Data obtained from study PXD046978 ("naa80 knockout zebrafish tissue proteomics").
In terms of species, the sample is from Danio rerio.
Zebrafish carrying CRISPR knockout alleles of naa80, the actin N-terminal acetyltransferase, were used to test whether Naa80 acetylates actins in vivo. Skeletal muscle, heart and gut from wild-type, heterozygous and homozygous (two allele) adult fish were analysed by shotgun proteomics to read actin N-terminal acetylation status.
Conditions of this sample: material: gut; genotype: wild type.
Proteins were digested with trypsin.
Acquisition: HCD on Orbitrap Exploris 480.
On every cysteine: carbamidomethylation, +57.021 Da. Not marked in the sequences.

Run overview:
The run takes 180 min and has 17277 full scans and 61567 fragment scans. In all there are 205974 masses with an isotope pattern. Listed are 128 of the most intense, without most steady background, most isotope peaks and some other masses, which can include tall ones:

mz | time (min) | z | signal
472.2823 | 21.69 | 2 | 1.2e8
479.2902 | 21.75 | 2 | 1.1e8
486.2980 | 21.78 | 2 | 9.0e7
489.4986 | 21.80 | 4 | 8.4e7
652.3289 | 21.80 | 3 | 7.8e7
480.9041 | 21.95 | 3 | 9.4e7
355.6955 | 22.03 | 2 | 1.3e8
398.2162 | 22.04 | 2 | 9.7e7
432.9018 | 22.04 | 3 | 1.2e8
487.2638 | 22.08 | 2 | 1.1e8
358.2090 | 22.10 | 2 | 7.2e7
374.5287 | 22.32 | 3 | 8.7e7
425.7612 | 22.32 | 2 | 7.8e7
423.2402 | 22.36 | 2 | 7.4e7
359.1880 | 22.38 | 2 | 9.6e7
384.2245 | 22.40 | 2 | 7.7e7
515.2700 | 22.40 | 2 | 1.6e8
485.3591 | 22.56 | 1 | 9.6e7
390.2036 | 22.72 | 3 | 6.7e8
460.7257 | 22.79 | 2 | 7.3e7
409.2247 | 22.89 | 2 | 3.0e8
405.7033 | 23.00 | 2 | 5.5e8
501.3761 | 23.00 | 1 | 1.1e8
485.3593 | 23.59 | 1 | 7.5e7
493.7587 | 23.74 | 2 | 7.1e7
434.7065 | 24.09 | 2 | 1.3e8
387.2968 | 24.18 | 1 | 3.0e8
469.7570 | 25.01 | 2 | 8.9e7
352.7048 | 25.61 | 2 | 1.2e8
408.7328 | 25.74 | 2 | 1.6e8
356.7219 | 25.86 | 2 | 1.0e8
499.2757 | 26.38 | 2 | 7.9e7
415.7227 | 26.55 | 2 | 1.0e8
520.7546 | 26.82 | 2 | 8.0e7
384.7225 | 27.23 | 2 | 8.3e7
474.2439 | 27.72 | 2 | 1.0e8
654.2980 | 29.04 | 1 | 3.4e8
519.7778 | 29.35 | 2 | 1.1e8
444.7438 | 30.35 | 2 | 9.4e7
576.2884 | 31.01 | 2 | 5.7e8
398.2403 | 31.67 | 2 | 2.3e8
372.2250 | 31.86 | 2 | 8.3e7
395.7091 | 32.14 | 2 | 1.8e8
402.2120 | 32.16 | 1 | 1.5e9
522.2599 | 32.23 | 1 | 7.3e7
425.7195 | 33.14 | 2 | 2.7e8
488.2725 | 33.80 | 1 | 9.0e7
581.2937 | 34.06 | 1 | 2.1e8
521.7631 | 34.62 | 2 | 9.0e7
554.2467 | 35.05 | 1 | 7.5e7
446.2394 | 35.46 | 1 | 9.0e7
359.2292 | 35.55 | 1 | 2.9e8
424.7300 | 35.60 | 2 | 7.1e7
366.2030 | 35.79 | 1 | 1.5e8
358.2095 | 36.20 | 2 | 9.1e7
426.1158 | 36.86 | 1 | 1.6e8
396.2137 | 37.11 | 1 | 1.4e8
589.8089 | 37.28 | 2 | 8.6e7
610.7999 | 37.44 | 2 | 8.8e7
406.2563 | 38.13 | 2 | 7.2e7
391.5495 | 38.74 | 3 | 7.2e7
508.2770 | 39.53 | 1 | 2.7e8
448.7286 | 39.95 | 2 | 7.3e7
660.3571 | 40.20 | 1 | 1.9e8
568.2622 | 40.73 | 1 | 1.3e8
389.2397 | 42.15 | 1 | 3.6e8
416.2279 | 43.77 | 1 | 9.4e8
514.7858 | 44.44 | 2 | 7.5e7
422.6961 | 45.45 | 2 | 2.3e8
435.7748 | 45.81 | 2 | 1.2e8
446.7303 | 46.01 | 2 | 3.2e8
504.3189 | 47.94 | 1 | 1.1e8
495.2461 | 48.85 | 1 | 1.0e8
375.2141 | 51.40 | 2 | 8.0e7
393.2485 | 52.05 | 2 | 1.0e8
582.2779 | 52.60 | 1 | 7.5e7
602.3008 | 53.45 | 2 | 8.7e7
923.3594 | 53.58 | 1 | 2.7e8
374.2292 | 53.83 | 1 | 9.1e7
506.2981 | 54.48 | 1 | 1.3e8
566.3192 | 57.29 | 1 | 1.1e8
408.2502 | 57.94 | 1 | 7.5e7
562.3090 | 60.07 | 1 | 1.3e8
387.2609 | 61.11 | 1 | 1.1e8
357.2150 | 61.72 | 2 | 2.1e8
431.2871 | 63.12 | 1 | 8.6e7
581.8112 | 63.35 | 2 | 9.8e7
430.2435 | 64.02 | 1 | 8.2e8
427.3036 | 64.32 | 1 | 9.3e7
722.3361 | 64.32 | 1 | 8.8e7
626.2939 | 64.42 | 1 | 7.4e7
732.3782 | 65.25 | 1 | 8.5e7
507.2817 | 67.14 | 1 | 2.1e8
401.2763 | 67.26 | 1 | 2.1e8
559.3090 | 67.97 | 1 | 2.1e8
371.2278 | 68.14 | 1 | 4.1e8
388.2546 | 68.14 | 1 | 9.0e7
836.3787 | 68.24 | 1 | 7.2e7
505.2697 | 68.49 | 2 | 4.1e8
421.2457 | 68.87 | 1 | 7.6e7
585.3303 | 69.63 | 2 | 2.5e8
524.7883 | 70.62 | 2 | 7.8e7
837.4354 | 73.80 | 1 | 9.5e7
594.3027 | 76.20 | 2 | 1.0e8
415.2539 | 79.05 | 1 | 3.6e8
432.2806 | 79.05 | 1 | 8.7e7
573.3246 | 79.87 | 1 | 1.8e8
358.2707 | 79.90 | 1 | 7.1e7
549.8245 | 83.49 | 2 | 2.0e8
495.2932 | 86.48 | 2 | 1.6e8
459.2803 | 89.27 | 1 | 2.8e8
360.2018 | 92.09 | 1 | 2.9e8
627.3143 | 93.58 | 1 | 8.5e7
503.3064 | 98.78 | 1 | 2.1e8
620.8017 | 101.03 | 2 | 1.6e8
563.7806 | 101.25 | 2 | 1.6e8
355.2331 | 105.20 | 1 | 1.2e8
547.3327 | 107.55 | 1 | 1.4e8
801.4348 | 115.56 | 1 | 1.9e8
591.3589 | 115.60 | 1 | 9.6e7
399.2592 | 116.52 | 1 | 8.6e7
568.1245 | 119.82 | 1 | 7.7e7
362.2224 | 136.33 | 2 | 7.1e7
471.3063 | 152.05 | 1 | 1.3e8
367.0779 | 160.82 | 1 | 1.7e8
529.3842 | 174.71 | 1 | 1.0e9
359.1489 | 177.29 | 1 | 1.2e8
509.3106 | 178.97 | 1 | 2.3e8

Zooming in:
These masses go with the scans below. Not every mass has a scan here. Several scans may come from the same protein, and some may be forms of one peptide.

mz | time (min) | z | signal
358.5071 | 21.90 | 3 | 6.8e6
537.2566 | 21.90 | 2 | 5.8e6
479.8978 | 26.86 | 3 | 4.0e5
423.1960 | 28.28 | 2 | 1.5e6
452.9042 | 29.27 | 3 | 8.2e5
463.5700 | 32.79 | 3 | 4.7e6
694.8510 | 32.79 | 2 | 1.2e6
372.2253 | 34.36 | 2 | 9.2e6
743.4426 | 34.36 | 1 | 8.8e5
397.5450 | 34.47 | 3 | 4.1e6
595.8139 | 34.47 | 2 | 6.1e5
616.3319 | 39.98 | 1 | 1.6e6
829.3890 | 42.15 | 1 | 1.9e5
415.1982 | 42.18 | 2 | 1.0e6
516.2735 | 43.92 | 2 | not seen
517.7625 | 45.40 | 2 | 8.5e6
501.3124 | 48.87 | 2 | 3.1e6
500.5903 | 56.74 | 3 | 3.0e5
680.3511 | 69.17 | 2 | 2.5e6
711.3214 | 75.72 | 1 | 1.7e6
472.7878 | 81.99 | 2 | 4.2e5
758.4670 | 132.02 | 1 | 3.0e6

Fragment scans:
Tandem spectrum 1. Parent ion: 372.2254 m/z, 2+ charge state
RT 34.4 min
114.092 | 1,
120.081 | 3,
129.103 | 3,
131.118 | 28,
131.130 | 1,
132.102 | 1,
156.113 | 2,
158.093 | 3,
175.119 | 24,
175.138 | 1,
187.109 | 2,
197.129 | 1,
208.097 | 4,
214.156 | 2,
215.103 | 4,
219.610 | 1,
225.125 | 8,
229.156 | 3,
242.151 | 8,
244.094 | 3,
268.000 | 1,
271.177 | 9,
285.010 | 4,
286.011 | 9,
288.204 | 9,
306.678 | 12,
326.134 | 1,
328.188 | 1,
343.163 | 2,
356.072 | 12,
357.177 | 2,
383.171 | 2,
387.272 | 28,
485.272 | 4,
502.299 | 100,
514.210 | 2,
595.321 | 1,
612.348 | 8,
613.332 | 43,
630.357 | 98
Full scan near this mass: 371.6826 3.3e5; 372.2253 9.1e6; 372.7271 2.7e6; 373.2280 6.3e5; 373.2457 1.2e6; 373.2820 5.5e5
Possible peptides:
1) IAGDVLR - 90%
Source protein: Uncharacterized protein si:ch73-193i2.2 (si:ch73-193i2.2, A0AC58H3R6)
Interpreted peaks: 158.093 (y1-NH3+), 175.119 (y1+), 187.109 (internal DV-CO), 214.156 (a3+), 215.103 (internal DV), 242.151 (b3+), 244.094 (internal AGD), 271.177 (y2-NH3+), 288.204 (y2+), 306.678 (y6-H2O++), 328.188 (internal DVL), 343.163 (internal AGDV), 357.177 (b4+), 387.272 (y3+), 485.272 (y4-NH3+), 502.299 (y4+), 612.348 (y6-H2O+), 613.332 (y6-NH3+), 630.357 (y6+)

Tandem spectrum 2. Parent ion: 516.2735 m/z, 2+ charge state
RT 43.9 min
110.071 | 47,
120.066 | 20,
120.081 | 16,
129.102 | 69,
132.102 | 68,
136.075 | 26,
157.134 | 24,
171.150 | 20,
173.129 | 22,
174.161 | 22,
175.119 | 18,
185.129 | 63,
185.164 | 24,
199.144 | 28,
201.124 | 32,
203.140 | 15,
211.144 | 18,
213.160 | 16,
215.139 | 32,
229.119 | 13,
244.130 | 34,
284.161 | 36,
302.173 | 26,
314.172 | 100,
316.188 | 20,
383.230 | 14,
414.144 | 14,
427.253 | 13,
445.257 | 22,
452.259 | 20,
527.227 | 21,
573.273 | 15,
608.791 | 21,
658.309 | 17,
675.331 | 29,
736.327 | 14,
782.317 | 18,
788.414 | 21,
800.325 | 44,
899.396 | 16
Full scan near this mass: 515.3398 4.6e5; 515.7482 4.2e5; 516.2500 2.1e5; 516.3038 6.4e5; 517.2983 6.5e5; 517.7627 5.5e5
Possible peptides:
1) SGVLGEKDNL - 65%
2) another sequence or form - 35%
Source protein: H/ACA ribonucleoprotein complex subunit DKC1 (dkc1, F1Q749), if the peptide is right
Interpreted peaks: 132.102 (y1+), 229.119 (y2-NH3+), 244.130 (b3+), 658.309 (y6-NH3+), 675.331 (y6+), 788.414 (y7+)

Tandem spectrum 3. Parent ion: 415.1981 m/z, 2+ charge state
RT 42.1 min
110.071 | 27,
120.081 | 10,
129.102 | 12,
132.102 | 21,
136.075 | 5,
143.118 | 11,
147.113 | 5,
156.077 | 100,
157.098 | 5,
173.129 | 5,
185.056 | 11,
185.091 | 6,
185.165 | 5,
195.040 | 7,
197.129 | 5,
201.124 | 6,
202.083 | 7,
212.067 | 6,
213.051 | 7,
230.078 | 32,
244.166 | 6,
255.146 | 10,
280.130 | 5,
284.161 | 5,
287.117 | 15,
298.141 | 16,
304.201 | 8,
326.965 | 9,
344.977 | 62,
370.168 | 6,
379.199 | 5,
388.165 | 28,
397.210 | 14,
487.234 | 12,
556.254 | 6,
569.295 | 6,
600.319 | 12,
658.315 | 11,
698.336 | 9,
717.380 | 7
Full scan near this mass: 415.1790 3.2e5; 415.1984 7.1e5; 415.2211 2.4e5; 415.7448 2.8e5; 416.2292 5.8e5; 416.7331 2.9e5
Possible peptides:
1) DNLVTMH - 99%
Source protein: H/ACA ribonucleoprotein complex subunit DKC1 (dkc1, F1Q749)
Interpreted peaks: 110.071 (Imm-H), 156.077 (y1+), 173.129 (internal VT-CO), 201.124 (internal VT), 202.083 (a2+), 212.067 (b2-H2O+), 213.051 (b2-NH3+), 230.078 (b2+), 287.117 (y2+), 388.165 (y3+), 487.234 (y4+), 600.319 (y5+)

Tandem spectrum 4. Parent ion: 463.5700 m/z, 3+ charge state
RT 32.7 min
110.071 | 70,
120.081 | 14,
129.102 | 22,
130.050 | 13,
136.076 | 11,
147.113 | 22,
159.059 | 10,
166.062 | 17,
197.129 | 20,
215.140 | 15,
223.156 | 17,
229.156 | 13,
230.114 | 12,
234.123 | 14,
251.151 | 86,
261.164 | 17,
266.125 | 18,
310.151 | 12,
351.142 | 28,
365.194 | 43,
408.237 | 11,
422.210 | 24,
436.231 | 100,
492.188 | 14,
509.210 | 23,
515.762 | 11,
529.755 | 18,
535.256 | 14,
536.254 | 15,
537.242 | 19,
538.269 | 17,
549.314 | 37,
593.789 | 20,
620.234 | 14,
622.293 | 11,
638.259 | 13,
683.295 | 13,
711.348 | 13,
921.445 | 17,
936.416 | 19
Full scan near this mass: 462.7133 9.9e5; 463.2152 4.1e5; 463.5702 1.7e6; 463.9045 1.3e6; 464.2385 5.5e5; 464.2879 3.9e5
Possible peptides:
1) LHNALENEHQLA - 99%
Source protein: H/ACA ribonucleoprotein complex subunit DKC1 (dkc1, F1Q749)
Interpreted peaks: 110.071 (Imm-H), 223.156 (a2+), 251.151 (b2+), 266.125 (internal HQ), 365.194 (b3+), 408.237 (a4+), 436.231 (b4+), 509.210 (internal NEHQ), 529.755 (b9++), 549.314 (b5+), 593.789 (b10++), 711.348 (y6+), 921.445 (b8+)

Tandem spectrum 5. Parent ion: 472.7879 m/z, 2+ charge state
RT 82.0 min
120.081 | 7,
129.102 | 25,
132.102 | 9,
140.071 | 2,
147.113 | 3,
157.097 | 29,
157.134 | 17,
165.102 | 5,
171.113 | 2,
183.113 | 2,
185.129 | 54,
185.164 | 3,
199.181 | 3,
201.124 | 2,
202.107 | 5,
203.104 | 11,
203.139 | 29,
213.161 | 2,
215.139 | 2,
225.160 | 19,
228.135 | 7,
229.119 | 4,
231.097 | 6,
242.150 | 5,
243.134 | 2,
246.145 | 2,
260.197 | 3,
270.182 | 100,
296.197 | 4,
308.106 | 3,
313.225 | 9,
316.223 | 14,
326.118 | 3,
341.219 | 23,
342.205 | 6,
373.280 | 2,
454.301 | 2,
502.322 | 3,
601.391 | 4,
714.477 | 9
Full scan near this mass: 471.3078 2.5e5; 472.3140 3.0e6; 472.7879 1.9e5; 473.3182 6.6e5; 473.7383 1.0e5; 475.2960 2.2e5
Possible peptides:
1) TELVEILK - 85%
2) another sequence or form - 15%
Source protein: Cullin-5 isoform X1 (cul5b, A0AC58IB15)
Interpreted peaks: 129.102 (y1-H2O+), 147.113 (y1+), 203.104 (a2+), 231.097 (b2+), 260.197 (y2+), 373.280 (y3+), 502.322 (y4+), 601.391 (y5+), 714.477 (y6+)

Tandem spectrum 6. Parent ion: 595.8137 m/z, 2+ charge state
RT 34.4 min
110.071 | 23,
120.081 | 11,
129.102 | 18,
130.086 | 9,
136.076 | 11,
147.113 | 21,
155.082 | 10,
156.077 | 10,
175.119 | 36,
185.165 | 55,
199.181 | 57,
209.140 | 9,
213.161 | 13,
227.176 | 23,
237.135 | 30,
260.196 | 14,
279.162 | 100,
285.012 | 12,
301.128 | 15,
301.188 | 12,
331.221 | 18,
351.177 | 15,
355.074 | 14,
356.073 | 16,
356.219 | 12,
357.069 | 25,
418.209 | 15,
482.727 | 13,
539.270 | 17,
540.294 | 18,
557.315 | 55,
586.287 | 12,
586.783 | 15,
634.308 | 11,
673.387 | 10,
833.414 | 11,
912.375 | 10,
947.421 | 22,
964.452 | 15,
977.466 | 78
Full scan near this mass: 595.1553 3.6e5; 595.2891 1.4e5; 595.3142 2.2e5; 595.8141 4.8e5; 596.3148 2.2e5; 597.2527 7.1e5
Possible peptides:
1) LIEYDPERR - 99%
Source protein: H/ACA ribonucleoprotein complex subunit DKC1 (dkc1, F1Q749)
Interpreted peaks: 136.076 (Imm-Y), 175.119 (y1+), 199.181 (a2+), 227.176 (b2+), 279.162 (y4++), 331.221 (y2+), 356.219 (b3+), 418.209 (y6++), 482.727 (y7++), 539.270 (y8++), 540.294 (y4-NH3+), 557.315 (y4+), 634.308 (b5+), 947.421 (y7-NH3+), 964.452 (y7+)

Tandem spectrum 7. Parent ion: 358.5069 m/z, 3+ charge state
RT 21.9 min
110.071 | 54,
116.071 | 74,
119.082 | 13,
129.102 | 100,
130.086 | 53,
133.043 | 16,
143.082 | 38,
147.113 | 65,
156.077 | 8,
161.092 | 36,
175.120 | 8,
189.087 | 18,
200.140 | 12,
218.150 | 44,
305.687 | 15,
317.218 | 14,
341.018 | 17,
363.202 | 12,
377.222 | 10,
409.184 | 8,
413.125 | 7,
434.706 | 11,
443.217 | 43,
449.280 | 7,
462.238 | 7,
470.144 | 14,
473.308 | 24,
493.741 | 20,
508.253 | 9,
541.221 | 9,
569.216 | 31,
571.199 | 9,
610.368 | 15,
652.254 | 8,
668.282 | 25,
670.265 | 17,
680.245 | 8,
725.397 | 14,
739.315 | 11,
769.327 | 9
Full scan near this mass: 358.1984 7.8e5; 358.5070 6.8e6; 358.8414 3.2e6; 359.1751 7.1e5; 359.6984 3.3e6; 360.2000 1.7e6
Possible peptides:
1) STCDHGVVAK - 99%
Source protein: H/ACA ribonucleoprotein complex subunit DKC1 (dkc1, F1Q749)
Interpreted peaks: 110.071 (Imm-H), 129.102 (y1-H2O+), 130.086 (y1-NH3+), 133.043 (Imm-C(cam)), 147.113 (y1+), 161.092 (a2+), 189.087 (b2+), 200.140 (y2-H2O+), 218.150 (y2+), 305.687 (y6++), 317.218 (y3+), 363.202 (y7++), 409.184 (internal DHGV), 413.125 (internal CDH), 434.706 (y8-NH3++), 443.217 (y8++), 470.144 (internal CDHG), 473.308 (y5+), 493.741 (y9++), 610.368 (y6+), 725.397 (y7+)

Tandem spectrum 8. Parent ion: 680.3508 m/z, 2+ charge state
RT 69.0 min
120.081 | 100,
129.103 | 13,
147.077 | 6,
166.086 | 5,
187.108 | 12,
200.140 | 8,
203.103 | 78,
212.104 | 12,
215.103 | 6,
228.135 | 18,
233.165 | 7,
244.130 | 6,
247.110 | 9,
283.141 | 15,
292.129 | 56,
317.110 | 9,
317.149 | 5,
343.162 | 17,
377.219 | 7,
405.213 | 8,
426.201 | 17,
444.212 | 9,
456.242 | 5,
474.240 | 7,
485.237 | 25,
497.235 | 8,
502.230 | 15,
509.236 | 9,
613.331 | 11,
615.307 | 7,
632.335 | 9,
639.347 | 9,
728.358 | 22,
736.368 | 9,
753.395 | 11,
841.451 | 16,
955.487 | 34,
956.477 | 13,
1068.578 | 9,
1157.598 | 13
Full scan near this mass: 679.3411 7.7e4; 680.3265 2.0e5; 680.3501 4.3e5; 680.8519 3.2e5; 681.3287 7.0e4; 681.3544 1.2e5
Possible peptides:
1) SGFINLDKPANPS - 99%
Source protein: H/ACA ribonucleoprotein complex subunit DKC1 (dkc1, F1Q749)
Interpreted peaks: 120.081 (Imm-F), 200.140 (internal IN-CO), 203.103 (y2+), 212.104 (internal NP), 228.135 (internal IN), 244.130 (internal DK), 283.141 (internal PAN), 292.129 (b3+), 317.149 (y3+), 343.162 (internal NLD), 377.219 (a4+), 405.213 (b4+), 485.237 (y5+), 502.230 (b5-NH3+), 613.331 (y6+), 632.335 (b6+), 728.358 (y7+), 841.451 (y8+), 955.487 (y9+), 1068.578 (y10+), 1157.598 (b11+)

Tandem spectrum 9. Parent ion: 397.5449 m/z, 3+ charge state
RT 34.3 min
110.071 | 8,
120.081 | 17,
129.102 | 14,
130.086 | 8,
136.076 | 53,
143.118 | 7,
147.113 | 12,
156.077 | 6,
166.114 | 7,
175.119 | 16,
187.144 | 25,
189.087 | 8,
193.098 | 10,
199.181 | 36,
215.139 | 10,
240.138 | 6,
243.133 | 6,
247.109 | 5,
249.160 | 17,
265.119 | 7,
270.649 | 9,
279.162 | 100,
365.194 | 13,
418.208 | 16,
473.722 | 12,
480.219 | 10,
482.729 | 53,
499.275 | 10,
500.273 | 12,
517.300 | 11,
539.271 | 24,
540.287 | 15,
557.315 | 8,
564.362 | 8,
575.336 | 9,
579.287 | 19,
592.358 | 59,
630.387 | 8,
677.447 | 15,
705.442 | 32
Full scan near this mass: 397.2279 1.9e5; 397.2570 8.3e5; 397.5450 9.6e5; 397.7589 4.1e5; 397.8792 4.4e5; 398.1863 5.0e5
Same neutral mass as scan 6, in a different charge state and at about the same time. The peaks in common include scan 6's y1+, y4+, y4++, y6++, y7++ and y8++.
Possible peptides:
1) LIEYDPERR - 99%
Source protein: H/ACA ribonucleoprotein complex subunit DKC1 (dkc1, F1Q749)
Interpreted peaks: 136.076 (Imm-Y), 166.114 (y2++), 175.119 (y1+), 199.181 (a2+), 215.139 (internal IE-CO), 243.133 (internal IE), 270.649 (y4-NH3++), 279.162 (y4++), 418.208 (y6++), 473.722 (y7-H2O++), 482.729 (y7++), 539.271 (y8++), 540.287 (y4-NH3+), 557.315 (y4+)

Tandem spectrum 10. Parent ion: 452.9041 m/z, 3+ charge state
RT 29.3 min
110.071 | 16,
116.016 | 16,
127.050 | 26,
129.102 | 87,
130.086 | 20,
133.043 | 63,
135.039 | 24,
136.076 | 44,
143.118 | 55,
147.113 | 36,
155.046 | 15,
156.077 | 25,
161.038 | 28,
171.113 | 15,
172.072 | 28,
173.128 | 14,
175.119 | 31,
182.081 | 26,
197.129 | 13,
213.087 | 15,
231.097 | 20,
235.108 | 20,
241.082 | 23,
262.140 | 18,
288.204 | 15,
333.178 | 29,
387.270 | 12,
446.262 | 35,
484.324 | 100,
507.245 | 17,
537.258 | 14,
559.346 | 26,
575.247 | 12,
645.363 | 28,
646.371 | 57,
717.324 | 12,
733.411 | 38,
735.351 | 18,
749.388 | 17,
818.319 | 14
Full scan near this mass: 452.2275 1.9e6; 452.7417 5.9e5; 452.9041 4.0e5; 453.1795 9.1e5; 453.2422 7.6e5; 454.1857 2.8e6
Possible peptides:
1) AVISTCDHGVVAK - 65%
2) another sequence or form - 35%
Source protein: H/ACA ribonucleoprotein complex subunit DKC1 (dkc1, F1Q749), if the peptide is right
Interpreted peaks: 110.071 (Imm-H), 129.102 (y1-H2O+), 130.086 (y1-NH3+), 133.043 (Imm-C(cam)), 143.118 (a2+), 147.113 (y1+), 171.113 (b2+), 537.258 (y10++)

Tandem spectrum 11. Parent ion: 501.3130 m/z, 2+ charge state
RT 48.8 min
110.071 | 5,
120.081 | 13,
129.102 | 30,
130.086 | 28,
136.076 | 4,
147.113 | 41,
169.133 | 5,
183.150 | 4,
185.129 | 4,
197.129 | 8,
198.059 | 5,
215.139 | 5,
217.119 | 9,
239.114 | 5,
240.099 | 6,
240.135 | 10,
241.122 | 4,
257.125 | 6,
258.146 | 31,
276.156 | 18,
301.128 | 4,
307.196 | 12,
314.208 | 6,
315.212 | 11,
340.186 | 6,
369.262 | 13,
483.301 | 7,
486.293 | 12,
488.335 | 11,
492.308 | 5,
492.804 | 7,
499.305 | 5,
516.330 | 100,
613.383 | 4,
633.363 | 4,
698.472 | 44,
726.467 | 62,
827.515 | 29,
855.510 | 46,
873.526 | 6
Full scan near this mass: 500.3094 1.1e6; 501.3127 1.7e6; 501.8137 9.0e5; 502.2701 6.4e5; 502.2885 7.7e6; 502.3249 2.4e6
Possible peptides:
1) RVIFPLEK - 99%
Source protein: H/ACA ribonucleoprotein complex subunit DKC1 (dkc1, F1Q749)
Interpreted peaks: 120.081 (Imm-F), 129.102 (y1-H2O+), 130.086 (y1-NH3+), 147.113 (y1+), 258.146 (y2-H2O+), 276.156 (y2+), 307.196 (b5++), 340.186 (internal PLE), 369.262 (b3+), 486.293 (y4+), 488.335 (a4+), 492.308 (p-H2O++), 499.305 (b4-NH3+), 516.330 (b4+), 613.383 (b5+), 633.363 (y5+), 698.472 (a6+), 726.467 (b6+), 827.515 (a7+), 855.510 (b7+)

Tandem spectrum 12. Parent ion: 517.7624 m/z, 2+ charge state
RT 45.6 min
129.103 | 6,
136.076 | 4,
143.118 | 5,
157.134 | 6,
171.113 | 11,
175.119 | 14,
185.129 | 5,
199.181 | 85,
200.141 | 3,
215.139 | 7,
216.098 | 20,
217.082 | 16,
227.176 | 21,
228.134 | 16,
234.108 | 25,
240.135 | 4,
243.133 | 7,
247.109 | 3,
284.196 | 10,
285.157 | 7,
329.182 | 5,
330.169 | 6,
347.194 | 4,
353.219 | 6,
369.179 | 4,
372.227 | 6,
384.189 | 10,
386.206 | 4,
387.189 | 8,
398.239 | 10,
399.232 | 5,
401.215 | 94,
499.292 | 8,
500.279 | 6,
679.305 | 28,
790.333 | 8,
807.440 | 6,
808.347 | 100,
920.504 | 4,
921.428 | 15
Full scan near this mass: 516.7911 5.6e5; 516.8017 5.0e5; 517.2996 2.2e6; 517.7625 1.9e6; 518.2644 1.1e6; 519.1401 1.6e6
Compared with scan 6, this peptide measures about 156.10 Da lighter. The peaks in common include scan 6's b2+ and y1+. Shifted by that mass: that scan's y4+ to 401.215 (y3+ here), y7+ to 808.347 (y6+ here).
Possible peptides:
1) LIEYDPER - 99%
Source protein: H/ACA ribonucleoprotein complex subunit DKC1 (dkc1, F1Q749)
Interpreted peaks: 136.076 (Imm-Y), 175.119 (y1+), 199.181 (a2+), 215.139 (internal IE-CO), 227.176 (b2+), 243.133 (internal IE), 384.189 (y3-NH3+), 401.215 (y3+), 679.305 (y5+), 790.333 (y6-H2O+), 808.347 (y6+), 921.428 (y7+)

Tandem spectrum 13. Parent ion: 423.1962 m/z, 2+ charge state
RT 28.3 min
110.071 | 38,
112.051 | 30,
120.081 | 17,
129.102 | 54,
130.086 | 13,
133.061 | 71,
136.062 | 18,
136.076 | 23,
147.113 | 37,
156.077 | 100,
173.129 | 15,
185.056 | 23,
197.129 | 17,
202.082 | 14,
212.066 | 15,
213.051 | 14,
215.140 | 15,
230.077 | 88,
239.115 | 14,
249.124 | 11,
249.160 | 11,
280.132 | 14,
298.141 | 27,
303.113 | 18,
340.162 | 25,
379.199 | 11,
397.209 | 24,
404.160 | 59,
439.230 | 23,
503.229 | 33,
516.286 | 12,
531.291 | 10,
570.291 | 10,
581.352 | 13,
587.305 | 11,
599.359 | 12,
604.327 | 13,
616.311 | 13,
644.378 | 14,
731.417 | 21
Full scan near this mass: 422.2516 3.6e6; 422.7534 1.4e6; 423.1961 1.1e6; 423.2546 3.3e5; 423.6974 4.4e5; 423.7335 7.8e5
Relative to scan 3, the neutral mass is about 16.00 Da heavier. Recurring here: scan 3's b2+ and y1+. Moved by the same mass: scan 3's y2+ to 303.113, y3+ to 404.160, y4+ to 503.229, y5+ to 616.311.
Possible peptides:
1) DNLVTM(+15.99)H - 99%
Source protein: H/ACA ribonucleoprotein complex subunit DKC1 (dkc1, F1Q749)
Interpreted peaks: 110.071 (Imm-H), 156.077 (y1+), 202.082 (a2+), 212.066 (b2-H2O+), 213.051 (b2-NH3+), 230.077 (b2+), 239.115 (y2-CH4SO+), 303.113 (y2+), 340.162 (y3-CH4SO+), 404.160 (y3+), 439.230 (y4-CH4SO+), 503.229 (y4+), 616.311 (y5+)

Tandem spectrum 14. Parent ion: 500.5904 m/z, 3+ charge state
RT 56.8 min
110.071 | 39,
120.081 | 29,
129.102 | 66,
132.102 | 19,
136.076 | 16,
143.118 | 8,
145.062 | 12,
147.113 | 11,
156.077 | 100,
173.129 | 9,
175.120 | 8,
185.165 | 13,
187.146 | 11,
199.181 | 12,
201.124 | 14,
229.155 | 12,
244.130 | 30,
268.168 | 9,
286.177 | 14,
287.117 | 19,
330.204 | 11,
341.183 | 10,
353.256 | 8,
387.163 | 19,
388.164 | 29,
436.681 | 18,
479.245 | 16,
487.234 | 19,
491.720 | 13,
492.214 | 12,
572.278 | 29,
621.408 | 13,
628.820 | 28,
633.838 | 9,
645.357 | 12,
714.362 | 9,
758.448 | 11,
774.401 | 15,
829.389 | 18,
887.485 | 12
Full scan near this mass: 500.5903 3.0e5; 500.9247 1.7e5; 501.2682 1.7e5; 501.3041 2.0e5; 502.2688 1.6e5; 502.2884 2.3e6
Relative to scan 3, this peptide measures about 670.37 Da heavier. Recurring here: scan 3's y1+, y2+, y3+ and y4+.
Possible peptides:
1) SGVLGEKDNLVTMH - 99%
Source protein: H/ACA ribonucleoprotein complex subunit DKC1 (dkc1, F1Q749)
Interpreted peaks: 110.071 (Imm-H), 145.062 (b2+), 156.077 (y1+), 173.129 (internal VT-CO), 201.124 (internal VT), 244.130 (b3+), 287.117 (y2+), 388.164 (y3+), 479.245 (y8++), 487.234 (y4+), 572.278 (y10++), 628.820 (y11++), 714.362 (y6+), 829.389 (y7+)

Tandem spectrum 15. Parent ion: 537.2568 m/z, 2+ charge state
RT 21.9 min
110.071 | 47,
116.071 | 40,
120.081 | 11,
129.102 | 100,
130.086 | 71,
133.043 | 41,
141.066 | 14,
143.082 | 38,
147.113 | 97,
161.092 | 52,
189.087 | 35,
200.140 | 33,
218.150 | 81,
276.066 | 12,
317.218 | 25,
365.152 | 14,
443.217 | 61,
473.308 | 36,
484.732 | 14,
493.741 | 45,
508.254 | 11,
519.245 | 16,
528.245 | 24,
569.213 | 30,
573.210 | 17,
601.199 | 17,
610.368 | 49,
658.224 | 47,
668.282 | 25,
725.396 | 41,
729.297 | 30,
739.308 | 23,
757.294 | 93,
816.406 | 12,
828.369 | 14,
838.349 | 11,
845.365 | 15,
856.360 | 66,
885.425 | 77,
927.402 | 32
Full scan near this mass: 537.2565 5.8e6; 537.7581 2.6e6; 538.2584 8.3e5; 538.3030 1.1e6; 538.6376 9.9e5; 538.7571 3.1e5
Same neutral mass as scan 7, in a different charge state and at about the same time. Recurring here: scan 7's y1+, y2+, y3+, y5+, y6+, y7+, y8++ and y9++.
Possible peptides:
1) STCDHGVVAK - 99%
Source protein: H/ACA ribonucleoprotein complex subunit DKC1 (dkc1, F1Q749)
Interpreted peaks: 110.071 (Imm-H), 129.102 (y1-H2O+), 130.086 (y1-NH3+), 133.043 (Imm-C(cam)), 147.113 (y1+), 161.092 (a2+), 189.087 (b2+), 200.140 (y2-H2O+), 218.150 (y2+), 276.066 (internal CD), 317.218 (y3+), 443.217 (y8++), 473.308 (y5+), 484.732 (y9-H2O++), 493.741 (y9++), 573.210 (a5+), 601.199 (b5+), 610.368 (y6+), 658.224 (b6+), 725.396 (y7+), 729.297 (a7+), 757.294 (b7+), 828.369 (a8+), 838.349 (b8-H2O+), 856.360 (b8+), 885.425 (y8+), 927.402 (b9+)

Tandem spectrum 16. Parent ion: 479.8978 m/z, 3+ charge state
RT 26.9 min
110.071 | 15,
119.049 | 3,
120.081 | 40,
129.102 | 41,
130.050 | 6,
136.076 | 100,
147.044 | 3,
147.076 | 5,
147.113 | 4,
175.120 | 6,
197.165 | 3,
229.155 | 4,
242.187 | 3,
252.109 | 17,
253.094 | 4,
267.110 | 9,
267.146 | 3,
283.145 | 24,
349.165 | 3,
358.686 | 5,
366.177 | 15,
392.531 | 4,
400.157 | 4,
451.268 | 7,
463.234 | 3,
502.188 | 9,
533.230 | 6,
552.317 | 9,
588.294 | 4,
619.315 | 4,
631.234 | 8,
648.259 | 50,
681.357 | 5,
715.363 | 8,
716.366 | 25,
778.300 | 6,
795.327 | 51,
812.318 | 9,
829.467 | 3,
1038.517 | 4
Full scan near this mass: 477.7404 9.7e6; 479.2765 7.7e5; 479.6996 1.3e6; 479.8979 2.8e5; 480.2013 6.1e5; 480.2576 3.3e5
Possible peptides:
1) FDHNKDETYLR - 90%
Source protein: H/ACA ribonucleoprotein complex subunit DKC1 (dkc1, F1Q749)
Interpreted peaks: 110.071 (Imm-H), 120.081 (Imm-F), 136.076 (Imm-Y), 175.120 (y1+), 392.531 (y9+++), 400.157 (b3+), 451.268 (y3+), 552.317 (y4+), 588.294 (y9++), 681.357 (y5+), 1038.517 (y8+)

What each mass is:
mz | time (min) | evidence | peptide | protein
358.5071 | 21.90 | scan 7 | STCDHGVVAK | dkc1
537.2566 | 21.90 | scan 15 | STCDHGVVAK | dkc1
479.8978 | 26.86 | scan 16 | FDHNKDETYLR | dkc1
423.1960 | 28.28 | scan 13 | DNLVTM(+15.99)H | dkc1
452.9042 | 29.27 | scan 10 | AVISTCDHGVVAK (uncertain) | dkc1, if the peptide is right
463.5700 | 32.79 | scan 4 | LHNALENEHQLA | dkc1
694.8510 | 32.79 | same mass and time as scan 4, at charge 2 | LHNALENEHQLA | dkc1
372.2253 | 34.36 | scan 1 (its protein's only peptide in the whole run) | IAGDVLR | si:ch73-193i2.2 (rests on one peptide)
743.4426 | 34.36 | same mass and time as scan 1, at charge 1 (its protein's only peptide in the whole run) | IAGDVLR | si:ch73-193i2.2 (rests on one peptide)
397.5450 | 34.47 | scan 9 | LIEYDPERR | dkc1
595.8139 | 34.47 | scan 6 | LIEYDPERR | dkc1
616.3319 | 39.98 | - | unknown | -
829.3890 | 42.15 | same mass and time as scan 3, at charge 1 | DNLVTMH | dkc1
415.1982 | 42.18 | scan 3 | DNLVTMH | dkc1
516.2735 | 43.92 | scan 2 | SGVLGEKDNL (uncertain) | dkc1, if the peptide is right
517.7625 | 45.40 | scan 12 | LIEYDPER | dkc1
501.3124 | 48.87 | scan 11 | RVIFPLEK | dkc1
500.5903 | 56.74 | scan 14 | SGVLGEKDNLVTMH | dkc1
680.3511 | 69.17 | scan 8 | SGFINLDKPANPS | dkc1
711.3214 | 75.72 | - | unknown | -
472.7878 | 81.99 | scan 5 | TELVEILK | cul5b
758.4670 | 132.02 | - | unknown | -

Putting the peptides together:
- Scans 3, 4, 6, 7, 8, 9, 11, 12, 13, 14, 15 and 16: 9 peptides of H/ACA ribonucleoprotein complex subunit DKC1 (dkc1, F1Q749). These scans cover residues 84-96, 154-165, 199-207, 246-259, 268-286 and 351-360 of its 506 residues. Scans 2 and 10 may belong here too.